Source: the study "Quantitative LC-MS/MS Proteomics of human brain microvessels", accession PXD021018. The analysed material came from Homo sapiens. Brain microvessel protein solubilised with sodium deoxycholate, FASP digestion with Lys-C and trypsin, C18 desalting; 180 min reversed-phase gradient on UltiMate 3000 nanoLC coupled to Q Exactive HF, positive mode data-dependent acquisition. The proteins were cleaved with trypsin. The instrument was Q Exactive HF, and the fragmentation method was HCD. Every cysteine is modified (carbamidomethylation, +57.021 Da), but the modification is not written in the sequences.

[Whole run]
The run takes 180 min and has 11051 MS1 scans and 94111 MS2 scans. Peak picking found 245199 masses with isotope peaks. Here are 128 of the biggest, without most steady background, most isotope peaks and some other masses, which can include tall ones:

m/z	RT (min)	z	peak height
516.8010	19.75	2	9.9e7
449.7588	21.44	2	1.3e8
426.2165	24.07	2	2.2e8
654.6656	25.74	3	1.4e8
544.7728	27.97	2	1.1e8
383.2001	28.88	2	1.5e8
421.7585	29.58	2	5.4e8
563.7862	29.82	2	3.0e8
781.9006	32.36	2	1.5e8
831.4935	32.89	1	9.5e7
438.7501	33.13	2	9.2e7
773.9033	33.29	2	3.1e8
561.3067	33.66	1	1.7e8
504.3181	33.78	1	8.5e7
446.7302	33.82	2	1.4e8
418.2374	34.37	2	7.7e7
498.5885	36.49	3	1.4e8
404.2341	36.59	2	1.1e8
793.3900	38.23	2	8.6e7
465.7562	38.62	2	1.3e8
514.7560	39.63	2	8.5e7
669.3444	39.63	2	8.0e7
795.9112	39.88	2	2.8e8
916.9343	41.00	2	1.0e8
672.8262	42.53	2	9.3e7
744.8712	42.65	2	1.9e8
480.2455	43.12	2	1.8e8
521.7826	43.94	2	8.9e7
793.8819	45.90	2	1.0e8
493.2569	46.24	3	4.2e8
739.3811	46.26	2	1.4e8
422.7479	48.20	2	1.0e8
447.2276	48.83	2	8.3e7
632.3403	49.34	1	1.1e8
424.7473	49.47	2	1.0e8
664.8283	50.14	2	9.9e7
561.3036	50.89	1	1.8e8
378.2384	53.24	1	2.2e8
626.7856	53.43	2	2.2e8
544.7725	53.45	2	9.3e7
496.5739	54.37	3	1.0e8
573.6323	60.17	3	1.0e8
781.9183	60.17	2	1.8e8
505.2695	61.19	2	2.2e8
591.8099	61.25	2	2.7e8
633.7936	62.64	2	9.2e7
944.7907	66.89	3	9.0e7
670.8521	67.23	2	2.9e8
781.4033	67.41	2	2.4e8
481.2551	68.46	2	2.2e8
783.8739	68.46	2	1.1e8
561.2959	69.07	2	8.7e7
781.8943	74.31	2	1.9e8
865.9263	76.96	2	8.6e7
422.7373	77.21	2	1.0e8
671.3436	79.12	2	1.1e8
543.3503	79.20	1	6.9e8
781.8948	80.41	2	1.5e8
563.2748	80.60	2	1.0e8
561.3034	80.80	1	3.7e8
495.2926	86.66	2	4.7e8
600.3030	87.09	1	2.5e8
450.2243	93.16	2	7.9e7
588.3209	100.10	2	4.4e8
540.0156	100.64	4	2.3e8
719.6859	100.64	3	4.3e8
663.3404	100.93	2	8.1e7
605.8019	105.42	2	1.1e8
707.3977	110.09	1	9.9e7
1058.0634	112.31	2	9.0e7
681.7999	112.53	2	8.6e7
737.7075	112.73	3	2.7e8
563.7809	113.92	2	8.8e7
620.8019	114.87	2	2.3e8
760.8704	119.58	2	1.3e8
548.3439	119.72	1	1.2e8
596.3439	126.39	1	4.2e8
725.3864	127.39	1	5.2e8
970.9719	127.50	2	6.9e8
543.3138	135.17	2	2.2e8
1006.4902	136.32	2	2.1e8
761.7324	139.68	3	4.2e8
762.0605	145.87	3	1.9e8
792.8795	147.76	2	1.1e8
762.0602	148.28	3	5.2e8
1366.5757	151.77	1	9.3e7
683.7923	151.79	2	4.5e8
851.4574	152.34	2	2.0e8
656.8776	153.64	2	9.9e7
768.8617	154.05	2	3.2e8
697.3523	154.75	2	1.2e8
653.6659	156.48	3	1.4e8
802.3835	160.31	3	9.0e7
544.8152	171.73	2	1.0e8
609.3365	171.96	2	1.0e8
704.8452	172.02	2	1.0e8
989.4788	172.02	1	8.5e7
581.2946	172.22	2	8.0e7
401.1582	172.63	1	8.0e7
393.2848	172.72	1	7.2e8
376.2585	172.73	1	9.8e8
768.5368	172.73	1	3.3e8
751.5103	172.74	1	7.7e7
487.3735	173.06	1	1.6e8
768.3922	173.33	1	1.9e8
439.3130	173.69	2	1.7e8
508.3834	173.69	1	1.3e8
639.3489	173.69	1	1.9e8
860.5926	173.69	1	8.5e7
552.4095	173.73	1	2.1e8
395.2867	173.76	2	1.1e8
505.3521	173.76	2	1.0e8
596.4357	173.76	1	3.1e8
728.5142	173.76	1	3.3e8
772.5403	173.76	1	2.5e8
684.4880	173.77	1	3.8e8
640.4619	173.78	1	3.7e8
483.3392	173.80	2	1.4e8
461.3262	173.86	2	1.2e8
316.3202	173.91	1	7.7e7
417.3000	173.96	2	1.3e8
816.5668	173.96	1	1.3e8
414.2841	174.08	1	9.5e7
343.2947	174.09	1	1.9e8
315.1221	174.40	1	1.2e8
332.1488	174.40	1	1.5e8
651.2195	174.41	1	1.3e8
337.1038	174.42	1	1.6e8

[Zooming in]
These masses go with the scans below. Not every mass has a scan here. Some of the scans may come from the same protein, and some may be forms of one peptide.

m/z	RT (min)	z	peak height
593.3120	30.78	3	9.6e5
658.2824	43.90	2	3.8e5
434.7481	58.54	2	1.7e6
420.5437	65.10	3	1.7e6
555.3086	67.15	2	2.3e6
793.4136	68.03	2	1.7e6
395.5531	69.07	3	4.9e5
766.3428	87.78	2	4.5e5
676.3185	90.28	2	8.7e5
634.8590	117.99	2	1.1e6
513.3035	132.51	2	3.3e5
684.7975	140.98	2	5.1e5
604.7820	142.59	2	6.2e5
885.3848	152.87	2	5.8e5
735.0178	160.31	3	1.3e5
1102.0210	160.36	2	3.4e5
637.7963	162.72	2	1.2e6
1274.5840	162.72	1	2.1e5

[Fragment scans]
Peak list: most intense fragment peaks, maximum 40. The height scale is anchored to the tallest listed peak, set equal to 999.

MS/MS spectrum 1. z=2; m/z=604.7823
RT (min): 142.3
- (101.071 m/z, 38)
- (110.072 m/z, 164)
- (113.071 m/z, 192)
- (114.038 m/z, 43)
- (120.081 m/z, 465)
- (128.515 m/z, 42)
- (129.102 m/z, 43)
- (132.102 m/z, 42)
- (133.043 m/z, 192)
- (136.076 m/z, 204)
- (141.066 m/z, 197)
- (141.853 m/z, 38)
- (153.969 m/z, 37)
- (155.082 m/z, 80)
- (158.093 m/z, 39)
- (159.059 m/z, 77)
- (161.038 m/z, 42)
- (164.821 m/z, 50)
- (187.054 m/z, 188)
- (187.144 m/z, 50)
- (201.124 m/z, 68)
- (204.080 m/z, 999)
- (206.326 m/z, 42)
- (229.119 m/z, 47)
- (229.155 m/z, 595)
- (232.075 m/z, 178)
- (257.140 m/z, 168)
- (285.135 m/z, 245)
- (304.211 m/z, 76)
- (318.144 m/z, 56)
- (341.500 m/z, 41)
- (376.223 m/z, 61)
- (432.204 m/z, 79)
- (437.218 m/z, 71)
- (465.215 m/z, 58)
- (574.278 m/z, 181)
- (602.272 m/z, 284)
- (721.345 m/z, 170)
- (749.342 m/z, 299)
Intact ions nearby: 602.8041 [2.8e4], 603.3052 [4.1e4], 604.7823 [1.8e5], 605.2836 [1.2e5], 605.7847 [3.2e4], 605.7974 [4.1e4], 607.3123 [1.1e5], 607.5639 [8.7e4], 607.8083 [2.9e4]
What each peak is:
110.072: Imm-H
120.081: Imm-F
132.102: y1
133.043: a1
136.076: Imm-Y
155.082: internal-PG
204.080: a2
229.155: y2
232.075: b2
257.140: internal-FH-CO
285.135: internal-FH
318.144: internal-PGY
376.223: y3
432.204: internal-FHF
465.215: internal-PGYF
602.272: internal-PGYFH
749.342: internal-PGYFHF
Candidate peptides: {"CAPGYFHFPL": "possible, 50%", "other": "possible, 50%"}

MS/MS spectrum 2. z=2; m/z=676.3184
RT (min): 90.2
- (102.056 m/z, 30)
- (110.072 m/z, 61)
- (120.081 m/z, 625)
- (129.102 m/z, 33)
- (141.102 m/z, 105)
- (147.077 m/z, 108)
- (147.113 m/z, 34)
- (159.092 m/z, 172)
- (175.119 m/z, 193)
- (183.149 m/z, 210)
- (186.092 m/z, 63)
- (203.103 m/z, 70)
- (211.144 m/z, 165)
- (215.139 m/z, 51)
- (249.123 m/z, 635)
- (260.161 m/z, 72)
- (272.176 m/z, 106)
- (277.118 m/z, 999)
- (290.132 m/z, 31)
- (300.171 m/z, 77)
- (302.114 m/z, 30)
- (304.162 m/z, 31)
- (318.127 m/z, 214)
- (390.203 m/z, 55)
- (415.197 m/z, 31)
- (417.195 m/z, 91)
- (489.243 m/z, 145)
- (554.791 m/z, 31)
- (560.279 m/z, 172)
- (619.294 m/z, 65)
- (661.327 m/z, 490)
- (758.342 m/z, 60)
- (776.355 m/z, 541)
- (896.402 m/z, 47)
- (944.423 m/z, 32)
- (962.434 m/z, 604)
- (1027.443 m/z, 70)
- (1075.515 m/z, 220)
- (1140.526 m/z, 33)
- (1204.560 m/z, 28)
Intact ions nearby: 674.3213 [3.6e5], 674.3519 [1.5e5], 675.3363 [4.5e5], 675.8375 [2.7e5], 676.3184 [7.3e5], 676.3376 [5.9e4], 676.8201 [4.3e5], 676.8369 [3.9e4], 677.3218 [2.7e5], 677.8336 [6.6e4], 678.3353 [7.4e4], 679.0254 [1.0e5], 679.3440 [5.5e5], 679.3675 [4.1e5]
What each peak is:
102.056: Imm-E
120.081: Imm-F
159.092: Imm-W
175.119: y1
249.123: a2
272.176: internal-IW-CO
277.118: b2
300.171: internal-IW
302.114: internal-WD
304.162: y2
390.203: b3
415.197: y3-NH3
489.243: y4
560.279: y5
661.327: y6
758.342: y7-H2O
776.355: y7
944.423: y8-H2O
962.434: y8
1075.515: y9
1204.560: y10
Candidate peptides: {"FEIWDTAGQER": "confident, 99%"}

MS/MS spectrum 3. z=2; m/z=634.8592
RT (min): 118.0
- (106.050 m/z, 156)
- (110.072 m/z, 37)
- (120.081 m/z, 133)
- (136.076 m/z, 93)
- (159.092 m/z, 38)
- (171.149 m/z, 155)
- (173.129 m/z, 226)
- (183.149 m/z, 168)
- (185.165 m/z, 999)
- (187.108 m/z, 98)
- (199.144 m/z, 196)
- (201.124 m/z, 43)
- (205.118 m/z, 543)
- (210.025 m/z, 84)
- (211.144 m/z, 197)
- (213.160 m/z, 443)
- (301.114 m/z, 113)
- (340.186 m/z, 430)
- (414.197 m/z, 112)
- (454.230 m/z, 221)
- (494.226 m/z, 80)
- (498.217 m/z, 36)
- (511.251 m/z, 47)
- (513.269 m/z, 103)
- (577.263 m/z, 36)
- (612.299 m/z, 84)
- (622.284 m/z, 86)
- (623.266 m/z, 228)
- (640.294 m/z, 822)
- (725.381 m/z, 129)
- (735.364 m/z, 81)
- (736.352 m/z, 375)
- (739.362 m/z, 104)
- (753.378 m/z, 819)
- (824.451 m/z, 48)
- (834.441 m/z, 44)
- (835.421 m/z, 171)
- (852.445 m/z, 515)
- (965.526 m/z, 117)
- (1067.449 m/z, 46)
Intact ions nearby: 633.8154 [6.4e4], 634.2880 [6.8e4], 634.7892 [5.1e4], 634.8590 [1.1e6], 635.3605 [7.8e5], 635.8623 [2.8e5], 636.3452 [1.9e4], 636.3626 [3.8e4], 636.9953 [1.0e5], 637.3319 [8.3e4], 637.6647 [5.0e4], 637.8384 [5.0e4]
What each peak is:
106.050: y1
185.165: a2
187.108: y2-H2O
205.118: y2
213.160: b2
301.114: internal-ENG
340.186: internal-PLE
414.197: internal-LENG
454.230: internal-PLEN
511.251: internal-PLENG
640.294: internal-PLENGE
824.451: a8
834.441: b8-H2O
835.421: b8-NH3
852.445: b8
965.526: b9
Candidate peptides: {"IVPLENGEIVVS": "probable, 90%"}

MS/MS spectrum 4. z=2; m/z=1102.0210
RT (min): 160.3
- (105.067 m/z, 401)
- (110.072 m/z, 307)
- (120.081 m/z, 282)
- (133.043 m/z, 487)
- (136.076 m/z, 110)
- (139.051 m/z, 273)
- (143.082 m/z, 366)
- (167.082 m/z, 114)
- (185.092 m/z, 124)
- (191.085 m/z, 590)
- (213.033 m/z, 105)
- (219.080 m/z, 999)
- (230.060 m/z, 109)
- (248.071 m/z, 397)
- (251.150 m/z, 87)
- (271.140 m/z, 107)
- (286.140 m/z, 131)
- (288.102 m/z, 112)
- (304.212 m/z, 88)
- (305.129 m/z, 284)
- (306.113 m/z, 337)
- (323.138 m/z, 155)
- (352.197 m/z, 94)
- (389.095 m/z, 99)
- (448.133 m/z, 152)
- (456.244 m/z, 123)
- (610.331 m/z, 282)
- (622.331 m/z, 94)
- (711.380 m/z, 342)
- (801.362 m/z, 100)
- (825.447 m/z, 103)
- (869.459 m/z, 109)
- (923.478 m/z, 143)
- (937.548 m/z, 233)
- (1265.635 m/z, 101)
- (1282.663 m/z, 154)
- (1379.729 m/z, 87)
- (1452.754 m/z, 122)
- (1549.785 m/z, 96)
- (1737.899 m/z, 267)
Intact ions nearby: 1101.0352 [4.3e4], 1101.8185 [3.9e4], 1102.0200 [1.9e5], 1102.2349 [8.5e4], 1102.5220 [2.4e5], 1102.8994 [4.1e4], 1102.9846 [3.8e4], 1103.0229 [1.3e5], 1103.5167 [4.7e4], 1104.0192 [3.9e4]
What each peak is:
110.072: Imm-H
133.043: Imm-C(cam)
167.082: internal-PS-H2O
185.092: internal-PS
191.085: a2
219.080: b2
230.060: internal-SC-H2O
248.071: internal-SC
251.150: internal-HI
271.140: internal-GNV
286.140: y3-NH3
288.102: b3-H2O
306.113: b3
352.197: internal-LTH
448.133: b4-H2O
456.244: y5-NH3
610.331: y6
711.380: y7
869.459: y17 2+
937.548: y9
1265.635: y12-NH3
1282.663: y12
1737.899: y17
Candidate peptides: {"SMSCPSTGLTEDILTHIGNVA": "probable, 90%"}

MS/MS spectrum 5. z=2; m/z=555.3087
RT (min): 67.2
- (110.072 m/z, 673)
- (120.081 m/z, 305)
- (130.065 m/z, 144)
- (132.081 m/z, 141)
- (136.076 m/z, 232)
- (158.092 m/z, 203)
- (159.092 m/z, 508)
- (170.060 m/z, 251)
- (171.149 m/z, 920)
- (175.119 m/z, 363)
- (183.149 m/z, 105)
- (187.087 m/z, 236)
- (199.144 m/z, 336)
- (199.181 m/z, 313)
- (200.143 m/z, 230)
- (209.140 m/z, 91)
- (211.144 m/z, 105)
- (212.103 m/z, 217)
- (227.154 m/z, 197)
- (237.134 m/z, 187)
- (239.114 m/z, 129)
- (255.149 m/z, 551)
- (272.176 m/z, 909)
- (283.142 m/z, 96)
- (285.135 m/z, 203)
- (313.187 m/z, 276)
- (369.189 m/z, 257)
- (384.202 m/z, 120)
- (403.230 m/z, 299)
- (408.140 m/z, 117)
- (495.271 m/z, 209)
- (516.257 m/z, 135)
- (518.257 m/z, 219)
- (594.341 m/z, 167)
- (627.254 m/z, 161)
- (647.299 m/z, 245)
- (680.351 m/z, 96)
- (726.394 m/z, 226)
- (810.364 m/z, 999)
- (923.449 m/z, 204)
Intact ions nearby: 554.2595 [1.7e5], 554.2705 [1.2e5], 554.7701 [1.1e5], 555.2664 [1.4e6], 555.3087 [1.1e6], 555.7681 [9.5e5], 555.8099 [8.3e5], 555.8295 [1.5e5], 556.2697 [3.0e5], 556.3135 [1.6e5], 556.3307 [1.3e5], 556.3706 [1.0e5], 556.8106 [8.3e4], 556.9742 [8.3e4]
What each peak is:
110.072: Imm-H
120.081: Imm-F
171.149: a2
199.144: b2
283.142: internal-NAP
313.187: b3
369.189: y3
384.202: internal-FHV
495.271: internal-PIFH
516.257: y4
594.341: internal-PIFHV
726.394: y6
Candidate peptides: {"VVNAPIFHVN": "likely, 75%", "other": "unlikely, 25%"}

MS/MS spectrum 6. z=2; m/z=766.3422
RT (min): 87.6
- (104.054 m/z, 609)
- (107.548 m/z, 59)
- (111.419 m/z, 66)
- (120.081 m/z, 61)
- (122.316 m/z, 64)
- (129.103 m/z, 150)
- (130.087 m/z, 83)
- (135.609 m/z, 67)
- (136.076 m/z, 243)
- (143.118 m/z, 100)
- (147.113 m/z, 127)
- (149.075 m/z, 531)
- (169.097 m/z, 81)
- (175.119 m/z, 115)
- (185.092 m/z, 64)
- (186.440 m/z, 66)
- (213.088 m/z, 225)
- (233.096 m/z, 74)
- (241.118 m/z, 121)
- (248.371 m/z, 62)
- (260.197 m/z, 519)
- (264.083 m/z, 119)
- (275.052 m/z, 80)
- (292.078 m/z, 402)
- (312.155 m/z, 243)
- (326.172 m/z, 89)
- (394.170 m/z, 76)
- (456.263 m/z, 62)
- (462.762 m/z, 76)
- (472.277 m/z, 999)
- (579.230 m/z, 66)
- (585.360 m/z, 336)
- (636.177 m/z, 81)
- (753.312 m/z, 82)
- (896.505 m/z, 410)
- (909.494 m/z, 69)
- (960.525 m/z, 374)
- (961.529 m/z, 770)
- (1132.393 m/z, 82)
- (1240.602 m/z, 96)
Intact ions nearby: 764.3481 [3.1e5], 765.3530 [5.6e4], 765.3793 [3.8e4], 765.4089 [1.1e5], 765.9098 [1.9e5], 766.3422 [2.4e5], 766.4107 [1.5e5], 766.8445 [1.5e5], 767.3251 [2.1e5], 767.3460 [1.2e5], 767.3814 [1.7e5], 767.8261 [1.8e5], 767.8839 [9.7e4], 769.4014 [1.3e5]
What each peak is:
104.054: Imm-M
129.103: y1-H2O
130.087: y1-NH3
147.113: y1
185.092: internal-DP-CO
213.088: internal-DP
260.197: y2
264.083: a2
292.078: b2
312.155: internal-PDV
326.172: internal-LPD
472.277: y4
585.360: y5
636.177: b5
896.505: y8
1240.602: y11
Candidate peptides: {"MCNDDPDVLPDLK": "confident, 99%"}

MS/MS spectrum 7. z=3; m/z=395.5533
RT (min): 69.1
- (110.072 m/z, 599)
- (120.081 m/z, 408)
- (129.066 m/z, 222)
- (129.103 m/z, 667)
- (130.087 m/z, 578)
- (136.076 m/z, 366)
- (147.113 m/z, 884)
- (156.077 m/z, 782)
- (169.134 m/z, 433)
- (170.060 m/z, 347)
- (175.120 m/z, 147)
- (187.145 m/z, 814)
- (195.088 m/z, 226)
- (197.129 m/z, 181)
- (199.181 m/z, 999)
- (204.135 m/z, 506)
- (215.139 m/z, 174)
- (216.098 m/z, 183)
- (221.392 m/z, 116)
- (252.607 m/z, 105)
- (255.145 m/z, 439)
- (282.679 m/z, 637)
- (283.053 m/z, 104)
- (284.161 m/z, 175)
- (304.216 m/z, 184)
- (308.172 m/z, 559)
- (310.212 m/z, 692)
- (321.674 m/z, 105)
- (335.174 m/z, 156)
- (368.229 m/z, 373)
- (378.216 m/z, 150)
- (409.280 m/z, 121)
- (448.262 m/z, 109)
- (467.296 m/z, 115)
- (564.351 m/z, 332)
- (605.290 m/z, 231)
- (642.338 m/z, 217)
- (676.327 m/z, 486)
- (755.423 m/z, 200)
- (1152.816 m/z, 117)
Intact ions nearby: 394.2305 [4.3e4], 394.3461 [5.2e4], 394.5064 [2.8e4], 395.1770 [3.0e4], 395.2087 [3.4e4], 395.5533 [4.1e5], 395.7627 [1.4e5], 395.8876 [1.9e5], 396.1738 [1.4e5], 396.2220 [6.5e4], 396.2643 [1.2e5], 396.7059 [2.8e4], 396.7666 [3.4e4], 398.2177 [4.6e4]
What each peak is:
110.072: Imm-H
129.103: y1-H2O
130.087: y1-NH3
147.113: y1
204.135: y2
216.098: b2
308.172: internal-LGH
321.674: y6 2+
335.174: y3
378.216: y7 2+
448.262: y4
642.338: y6
755.423: y7
Candidate peptides: {"TNTLLGHLMGK": "confident, 99%"}

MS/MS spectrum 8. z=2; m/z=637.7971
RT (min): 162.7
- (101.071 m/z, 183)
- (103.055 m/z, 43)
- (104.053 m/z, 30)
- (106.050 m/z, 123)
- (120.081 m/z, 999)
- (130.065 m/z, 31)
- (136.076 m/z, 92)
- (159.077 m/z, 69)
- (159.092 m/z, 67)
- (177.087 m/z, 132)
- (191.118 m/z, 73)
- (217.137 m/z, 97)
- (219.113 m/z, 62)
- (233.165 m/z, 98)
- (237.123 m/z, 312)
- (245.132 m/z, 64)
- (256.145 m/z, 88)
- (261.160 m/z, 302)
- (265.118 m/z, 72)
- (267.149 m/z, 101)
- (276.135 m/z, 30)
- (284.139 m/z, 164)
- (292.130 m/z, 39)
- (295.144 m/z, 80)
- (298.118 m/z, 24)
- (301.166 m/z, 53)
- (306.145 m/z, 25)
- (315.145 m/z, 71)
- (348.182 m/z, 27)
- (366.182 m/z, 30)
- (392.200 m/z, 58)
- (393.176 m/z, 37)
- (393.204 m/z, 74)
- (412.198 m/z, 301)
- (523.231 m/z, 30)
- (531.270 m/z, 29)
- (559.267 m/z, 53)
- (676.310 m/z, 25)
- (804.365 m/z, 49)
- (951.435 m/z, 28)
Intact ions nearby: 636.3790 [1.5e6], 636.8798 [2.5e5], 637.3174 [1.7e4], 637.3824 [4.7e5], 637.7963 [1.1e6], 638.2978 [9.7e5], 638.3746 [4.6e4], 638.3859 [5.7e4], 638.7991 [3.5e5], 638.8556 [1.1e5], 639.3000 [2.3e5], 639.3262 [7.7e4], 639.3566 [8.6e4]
What each peak is:
101.071: Imm-Q
106.050: y1
120.081: Imm-F
136.076: Imm-Y
159.077: y2-H2O
159.092: Imm-W
177.087: y2
191.118: internal-FA-CO
219.113: internal-FA
237.123: a2
256.145: internal-PW-CO
265.118: b2
267.149: internal-FF-CO
276.135: internal-QF
284.139: internal-PW
292.130: internal-YQ
295.144: internal-FF
306.145: y3-H2O
315.145: internal-WQ
366.182: internal-FFA
393.176: b3
412.198: internal-QPW
559.267: internal-PWQF
676.310: b5
804.365: b6
951.435: b7
Candidate peptides: {"TYQPWQFFAS": "confident, 99%"}

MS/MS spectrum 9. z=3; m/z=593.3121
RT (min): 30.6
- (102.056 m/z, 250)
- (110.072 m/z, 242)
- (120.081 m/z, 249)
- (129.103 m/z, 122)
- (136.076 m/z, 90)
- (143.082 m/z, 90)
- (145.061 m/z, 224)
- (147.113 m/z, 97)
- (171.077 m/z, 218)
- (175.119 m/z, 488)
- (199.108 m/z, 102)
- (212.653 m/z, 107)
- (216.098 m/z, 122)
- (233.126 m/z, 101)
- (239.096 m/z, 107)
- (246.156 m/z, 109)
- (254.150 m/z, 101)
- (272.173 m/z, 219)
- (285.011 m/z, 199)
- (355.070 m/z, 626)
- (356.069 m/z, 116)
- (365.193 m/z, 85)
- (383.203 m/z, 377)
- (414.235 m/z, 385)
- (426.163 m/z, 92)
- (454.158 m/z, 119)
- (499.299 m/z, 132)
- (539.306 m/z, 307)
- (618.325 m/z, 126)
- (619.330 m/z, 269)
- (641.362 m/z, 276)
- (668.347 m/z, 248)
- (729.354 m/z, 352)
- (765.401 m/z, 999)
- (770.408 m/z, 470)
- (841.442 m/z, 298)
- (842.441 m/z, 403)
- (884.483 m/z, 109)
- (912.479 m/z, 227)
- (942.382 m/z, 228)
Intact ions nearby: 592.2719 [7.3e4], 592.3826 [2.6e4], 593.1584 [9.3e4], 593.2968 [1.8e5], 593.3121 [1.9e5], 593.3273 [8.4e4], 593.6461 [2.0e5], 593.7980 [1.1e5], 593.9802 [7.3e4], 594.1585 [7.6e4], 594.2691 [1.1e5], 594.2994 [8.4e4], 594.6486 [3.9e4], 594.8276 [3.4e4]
What each peak is:
102.056: Imm-E
110.072: Imm-H
143.082: internal-AA
175.119: y1
199.108: internal-TP
365.193: internal-GHAV
383.203: y7 2+
539.306: y5
641.362: b5
668.347: y6
765.401: y7
770.408: b6
841.442: b7
884.483: a8
912.479: b8
Candidate peptides: {"RLELEEAATPEGHAVR": "confident, 99%"}

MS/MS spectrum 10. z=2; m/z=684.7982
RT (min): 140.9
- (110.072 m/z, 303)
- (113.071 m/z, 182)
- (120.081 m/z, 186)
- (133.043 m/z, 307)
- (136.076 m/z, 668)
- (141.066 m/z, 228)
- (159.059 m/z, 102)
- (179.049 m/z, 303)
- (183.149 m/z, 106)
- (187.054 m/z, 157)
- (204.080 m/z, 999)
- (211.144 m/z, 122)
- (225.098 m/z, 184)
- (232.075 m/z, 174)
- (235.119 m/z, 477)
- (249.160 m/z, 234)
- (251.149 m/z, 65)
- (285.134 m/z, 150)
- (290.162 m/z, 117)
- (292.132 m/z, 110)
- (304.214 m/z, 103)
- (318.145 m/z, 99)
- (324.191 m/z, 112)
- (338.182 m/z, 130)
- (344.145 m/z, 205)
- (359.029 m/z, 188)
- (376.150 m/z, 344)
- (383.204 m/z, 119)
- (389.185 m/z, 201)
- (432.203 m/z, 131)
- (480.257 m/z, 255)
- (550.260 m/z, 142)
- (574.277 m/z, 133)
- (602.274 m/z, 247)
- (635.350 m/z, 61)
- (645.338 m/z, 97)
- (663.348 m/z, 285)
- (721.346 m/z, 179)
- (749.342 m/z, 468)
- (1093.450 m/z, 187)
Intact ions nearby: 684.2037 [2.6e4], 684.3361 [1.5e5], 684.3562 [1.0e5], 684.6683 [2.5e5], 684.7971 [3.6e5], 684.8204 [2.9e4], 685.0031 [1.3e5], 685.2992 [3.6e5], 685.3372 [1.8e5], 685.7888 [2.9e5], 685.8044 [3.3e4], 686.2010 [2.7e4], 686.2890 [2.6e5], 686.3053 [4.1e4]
What each peak is:
110.072: Imm-H
120.081: Imm-F
133.043: a1
136.076: Imm-Y
179.049: y1
204.080: a2
232.075: b2
292.132: y2
318.145: internal-PGY
389.185: y3
432.203: internal-FHF
602.274: internal-PGYFH
749.342: internal-PGYFHF
Candidate peptides: {"CAPGYFHFPLC": "unlikely, 35%", "other": "likely, 65%"}

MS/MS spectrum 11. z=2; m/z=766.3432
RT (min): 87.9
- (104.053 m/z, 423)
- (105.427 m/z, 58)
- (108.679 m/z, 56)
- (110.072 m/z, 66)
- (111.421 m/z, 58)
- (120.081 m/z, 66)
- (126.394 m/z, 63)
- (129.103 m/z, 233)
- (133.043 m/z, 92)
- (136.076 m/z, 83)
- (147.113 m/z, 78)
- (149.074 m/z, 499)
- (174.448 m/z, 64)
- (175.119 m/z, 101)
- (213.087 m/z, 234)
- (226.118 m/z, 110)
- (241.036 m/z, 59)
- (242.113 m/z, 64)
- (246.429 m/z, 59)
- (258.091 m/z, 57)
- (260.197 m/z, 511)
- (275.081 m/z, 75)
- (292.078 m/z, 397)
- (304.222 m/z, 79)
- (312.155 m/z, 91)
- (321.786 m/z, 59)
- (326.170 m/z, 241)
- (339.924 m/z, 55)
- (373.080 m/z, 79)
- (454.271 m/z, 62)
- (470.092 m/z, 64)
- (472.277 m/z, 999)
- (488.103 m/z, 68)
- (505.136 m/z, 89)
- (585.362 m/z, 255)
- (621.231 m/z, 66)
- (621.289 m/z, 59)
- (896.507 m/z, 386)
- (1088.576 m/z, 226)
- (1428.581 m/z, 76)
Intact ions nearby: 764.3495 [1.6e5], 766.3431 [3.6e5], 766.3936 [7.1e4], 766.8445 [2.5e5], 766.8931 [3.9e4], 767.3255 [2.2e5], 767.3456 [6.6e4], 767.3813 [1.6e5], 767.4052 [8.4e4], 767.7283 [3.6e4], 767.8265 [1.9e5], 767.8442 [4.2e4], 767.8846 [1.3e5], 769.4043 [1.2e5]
The same precursor as scan 6 and at about the same time. Shared peaks include scan 6's b2, y1, y2, y4, y5 and y8.
What each peak is:
104.053: Imm-M
129.103: y1-H2O
133.043: Imm-C(cam)
147.113: y1
213.087: internal-DP
260.197: y2
275.081: internal-CN
292.078: b2
312.155: internal-PDV
326.170: internal-LPD
472.277: y4
505.136: internal-CNDD
585.362: y5
896.507: y8
Candidate peptides: {"MCNDDPDVLPDLK": "confident, 99%"}

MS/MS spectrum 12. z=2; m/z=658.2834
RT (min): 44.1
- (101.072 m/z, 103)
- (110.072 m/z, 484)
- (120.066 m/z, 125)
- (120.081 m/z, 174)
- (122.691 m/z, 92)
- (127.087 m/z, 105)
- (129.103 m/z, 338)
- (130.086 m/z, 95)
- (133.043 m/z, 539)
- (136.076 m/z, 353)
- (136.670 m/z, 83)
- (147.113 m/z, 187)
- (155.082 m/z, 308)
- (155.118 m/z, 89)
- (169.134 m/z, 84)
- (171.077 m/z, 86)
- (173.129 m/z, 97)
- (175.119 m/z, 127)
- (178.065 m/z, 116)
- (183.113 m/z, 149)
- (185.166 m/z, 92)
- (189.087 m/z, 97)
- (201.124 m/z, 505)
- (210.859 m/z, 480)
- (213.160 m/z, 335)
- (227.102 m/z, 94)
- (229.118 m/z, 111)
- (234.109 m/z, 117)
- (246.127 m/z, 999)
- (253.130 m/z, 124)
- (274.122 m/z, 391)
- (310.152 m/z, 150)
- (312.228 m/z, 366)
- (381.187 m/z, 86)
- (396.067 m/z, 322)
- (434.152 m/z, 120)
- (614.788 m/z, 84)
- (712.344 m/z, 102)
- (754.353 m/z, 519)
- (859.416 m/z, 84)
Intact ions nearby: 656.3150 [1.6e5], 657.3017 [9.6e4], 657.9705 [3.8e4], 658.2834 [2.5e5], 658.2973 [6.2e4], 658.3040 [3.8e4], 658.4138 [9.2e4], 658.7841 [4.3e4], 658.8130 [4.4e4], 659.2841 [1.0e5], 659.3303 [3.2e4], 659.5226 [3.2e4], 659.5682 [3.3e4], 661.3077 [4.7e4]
What each peak is:
101.072: Imm-Q
110.072: Imm-H
120.081: Imm-F
127.087: internal-GP-CO
133.043: a1
155.082: internal-GP
227.102: internal-PE
246.127: a2
253.130: y2
274.122: b2
310.152: y3
381.187: y4
434.152: b3
754.353: y7
Candidate peptides: {"CLCQPEFAGPH": "confident, 99%"}

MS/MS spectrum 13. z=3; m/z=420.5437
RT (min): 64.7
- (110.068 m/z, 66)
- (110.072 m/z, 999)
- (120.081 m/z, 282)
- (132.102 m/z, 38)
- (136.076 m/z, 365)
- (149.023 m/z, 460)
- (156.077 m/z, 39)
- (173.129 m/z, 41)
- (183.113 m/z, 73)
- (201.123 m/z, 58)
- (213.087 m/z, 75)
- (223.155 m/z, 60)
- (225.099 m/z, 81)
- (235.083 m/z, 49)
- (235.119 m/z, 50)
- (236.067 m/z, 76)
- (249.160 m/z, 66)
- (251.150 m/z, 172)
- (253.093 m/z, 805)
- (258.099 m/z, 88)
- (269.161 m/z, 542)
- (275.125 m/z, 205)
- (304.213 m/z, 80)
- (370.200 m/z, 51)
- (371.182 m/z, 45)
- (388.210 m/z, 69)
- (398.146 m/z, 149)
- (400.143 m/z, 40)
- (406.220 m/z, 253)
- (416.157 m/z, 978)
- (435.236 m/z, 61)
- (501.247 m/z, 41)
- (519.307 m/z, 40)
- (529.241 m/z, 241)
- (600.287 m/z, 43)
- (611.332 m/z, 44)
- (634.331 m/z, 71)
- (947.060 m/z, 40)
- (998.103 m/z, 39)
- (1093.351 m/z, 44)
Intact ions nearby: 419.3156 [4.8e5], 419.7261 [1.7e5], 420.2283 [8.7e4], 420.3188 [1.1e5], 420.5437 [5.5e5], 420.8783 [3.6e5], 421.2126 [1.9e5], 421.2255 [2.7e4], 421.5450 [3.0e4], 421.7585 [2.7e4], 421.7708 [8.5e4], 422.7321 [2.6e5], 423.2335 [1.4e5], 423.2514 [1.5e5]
What each peak is:
110.072: Imm-H
132.102: y1
136.076: Imm-Y
213.087: internal-PD
225.099: a2
235.083: b2-H2O
251.150: y2-H2O
253.093: b2
269.161: y2
275.125: internal-HH
388.210: y3-H2O
398.146: b3-H2O
406.220: y3
416.157: b3
501.247: a4
519.307: y4
529.241: b4
600.287: internal-PDLHH
634.331: y5
Candidate peptides: {"DHYLPDLHHL": "confident, 99%"}

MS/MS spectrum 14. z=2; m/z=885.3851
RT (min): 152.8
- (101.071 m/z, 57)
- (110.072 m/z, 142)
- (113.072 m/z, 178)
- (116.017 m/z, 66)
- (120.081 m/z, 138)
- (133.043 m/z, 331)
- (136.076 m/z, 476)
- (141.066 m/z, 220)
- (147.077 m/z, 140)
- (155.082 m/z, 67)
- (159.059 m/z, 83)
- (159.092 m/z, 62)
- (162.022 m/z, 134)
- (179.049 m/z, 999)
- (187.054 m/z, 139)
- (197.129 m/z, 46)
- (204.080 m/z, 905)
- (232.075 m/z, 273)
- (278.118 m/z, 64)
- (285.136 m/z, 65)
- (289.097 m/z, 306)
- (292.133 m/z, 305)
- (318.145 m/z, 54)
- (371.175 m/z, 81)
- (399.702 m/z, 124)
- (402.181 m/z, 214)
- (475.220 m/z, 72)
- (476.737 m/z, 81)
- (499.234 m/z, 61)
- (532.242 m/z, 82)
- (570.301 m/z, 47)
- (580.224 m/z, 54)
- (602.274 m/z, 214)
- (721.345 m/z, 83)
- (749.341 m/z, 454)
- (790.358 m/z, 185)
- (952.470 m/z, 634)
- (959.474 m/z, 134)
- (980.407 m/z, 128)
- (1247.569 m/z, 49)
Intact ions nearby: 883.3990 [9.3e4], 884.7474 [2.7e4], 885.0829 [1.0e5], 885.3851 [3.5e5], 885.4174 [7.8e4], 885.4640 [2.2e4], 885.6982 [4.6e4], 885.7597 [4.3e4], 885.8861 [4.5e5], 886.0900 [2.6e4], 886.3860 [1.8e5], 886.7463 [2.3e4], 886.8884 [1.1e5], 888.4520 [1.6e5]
What each peak is:
101.071: Imm-Q
110.072: Imm-H
120.081: Imm-F
133.043: a1
136.076: Imm-Y
155.082: internal-PG
179.049: y1
204.080: a2
232.075: b2
285.136: internal-FH
289.097: internal-CQ
292.133: y2
318.145: internal-PGY
371.175: internal-PLC
402.181: y3-H2O
499.234: internal-PLCQ
580.224: y4
602.274: internal-PGYFH
749.341: internal-PGYFHF
790.358: y6
980.407: b8
Candidate peptides: {"CAPGYFHFPLCQLC": "likely, 80%", "other": "unlikely, 20%"}

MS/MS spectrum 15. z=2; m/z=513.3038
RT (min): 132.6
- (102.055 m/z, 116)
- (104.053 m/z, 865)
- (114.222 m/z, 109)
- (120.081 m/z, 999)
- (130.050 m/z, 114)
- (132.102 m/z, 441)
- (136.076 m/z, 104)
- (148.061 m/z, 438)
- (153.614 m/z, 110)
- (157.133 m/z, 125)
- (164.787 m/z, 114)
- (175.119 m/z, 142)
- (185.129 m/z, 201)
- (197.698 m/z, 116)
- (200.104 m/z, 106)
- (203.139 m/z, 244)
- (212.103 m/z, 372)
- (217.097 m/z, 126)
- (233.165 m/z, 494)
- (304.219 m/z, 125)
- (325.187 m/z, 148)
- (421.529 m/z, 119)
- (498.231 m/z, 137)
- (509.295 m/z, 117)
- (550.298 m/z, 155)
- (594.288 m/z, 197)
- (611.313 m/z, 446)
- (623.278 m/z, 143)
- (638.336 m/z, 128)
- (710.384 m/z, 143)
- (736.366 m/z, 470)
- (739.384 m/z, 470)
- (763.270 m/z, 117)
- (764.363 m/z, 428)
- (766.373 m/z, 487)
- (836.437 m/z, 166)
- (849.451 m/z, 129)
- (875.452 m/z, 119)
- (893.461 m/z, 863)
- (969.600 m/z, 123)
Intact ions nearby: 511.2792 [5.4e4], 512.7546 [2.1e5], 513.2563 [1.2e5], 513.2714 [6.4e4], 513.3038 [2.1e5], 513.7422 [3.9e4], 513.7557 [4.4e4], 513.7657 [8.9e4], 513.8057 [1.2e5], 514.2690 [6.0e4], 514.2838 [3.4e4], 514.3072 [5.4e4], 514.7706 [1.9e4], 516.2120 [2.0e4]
What each peak is:
132.102: y1
185.129: y2-H2O
200.104: b2
203.139: y2
498.231: b5
594.288: b6-NH3
611.313: b6
710.384: b7
Candidate peptides: {"QASPNIVIAL": "confident, 98%"}

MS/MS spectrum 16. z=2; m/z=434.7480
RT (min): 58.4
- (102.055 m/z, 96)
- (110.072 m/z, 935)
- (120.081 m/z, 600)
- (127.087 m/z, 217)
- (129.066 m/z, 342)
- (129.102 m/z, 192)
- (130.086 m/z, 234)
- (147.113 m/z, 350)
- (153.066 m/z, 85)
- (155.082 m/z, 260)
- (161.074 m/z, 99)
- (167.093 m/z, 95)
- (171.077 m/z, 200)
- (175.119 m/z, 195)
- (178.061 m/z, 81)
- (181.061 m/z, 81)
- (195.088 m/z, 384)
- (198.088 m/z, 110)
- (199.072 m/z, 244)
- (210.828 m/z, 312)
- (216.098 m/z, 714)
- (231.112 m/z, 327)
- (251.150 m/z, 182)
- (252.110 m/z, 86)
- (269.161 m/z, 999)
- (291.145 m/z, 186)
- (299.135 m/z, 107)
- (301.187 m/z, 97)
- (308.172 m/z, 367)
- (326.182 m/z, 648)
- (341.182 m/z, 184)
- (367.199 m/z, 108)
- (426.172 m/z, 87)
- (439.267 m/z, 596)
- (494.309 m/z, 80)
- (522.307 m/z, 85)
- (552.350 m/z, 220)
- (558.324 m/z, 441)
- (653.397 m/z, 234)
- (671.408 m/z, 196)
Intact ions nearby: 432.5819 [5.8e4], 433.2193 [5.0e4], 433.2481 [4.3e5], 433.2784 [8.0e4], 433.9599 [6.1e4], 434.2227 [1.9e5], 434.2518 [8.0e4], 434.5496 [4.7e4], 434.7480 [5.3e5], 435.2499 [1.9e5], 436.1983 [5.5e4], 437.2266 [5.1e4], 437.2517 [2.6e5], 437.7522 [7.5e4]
Compared with scan 7, this peptide measures about 316.16 Da lighter. Shared peaks include scan 7's b2. Moved by the same mass: that scan's y6 to 326.182 (y3 here), y7 to 439.267 (y4 here).
What each peak is:
110.072: Imm-H
167.093: internal-GH-CO
195.088: internal-GH
198.088: b2-H2O
199.072: b2-NH3
216.098: b2
251.150: y2-H2O
269.161: y2
299.135: b3-H2O
308.172: y3-H2O
326.182: y3
439.267: y4
552.350: y5
653.397: y6
Candidate peptides: {"TNTLLGHL": "confident, 99%"}

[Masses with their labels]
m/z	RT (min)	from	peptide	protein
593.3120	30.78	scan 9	RLELEEAATPEGHAVR	LAMA5
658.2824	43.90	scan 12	CLCQPEFAGPH	LAMA5
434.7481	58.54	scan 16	TNTLLGHL	LAMA5 (or a close relative)
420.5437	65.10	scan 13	DHYLPDLHHL	LAMA5
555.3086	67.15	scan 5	VVNAPIFHVN (uncertain)	OGDH (or a close relative), if the peptide is right
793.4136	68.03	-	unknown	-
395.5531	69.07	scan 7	TNTLLGHLMGK	LAMA5
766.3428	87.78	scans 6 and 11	MCNDDPDVLPDLK	OGDH
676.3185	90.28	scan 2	FEIWDTAGQER	RAB5C (or a close relative)
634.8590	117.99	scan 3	IVPLENGEIVVS	LAMA5
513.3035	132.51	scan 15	QASPNIVIAL	RAB5C (or a close relative)
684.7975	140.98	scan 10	CAPGYFHFPLC (only a guess)	LAMA5, if the peptide is right
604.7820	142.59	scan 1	CAPGYFHFPL (only a guess)	LAMA5, if the peptide is right
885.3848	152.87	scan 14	CAPGYFHFPLCQLC (uncertain)	LAMA5, if the peptide is right
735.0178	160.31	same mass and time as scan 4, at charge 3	SMSCPSTGLTEDILTHIGNVA	OGDH
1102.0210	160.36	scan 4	SMSCPSTGLTEDILTHIGNVA	OGDH
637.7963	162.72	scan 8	TYQPWQFFAS	LAMA5
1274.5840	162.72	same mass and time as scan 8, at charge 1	TYQPWQFFAS	LAMA5

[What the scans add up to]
- Scans 2 and 15: 2 peptides of Ras-related protein Rab-5C (RAB5C, P51148). These scans cover residues 72-82 and 122-131 of its 216 residues. Each could also come from a close relative.
- Scans 3, 7, 8, 9, 12, 13 and 16: 7 peptides of Laminin subunit alpha-5 (LAMA5, O15230). These scans cover residues 181-190, 222-233, 266-276, 605-615 and 865-890 of its 3695 residues. 1 of the peptides could also come from a close relative. Scans 1, 10 and 14 may belong here too.
- Scans 4, 6 and 11: 2 peptides of 2-oxoglutarate dehydrogenase complex component E1 (OGDH, Q02218). These scans cover residues 601-621 and 801-813 of its 1023 residues. Scan 5 may belong here too.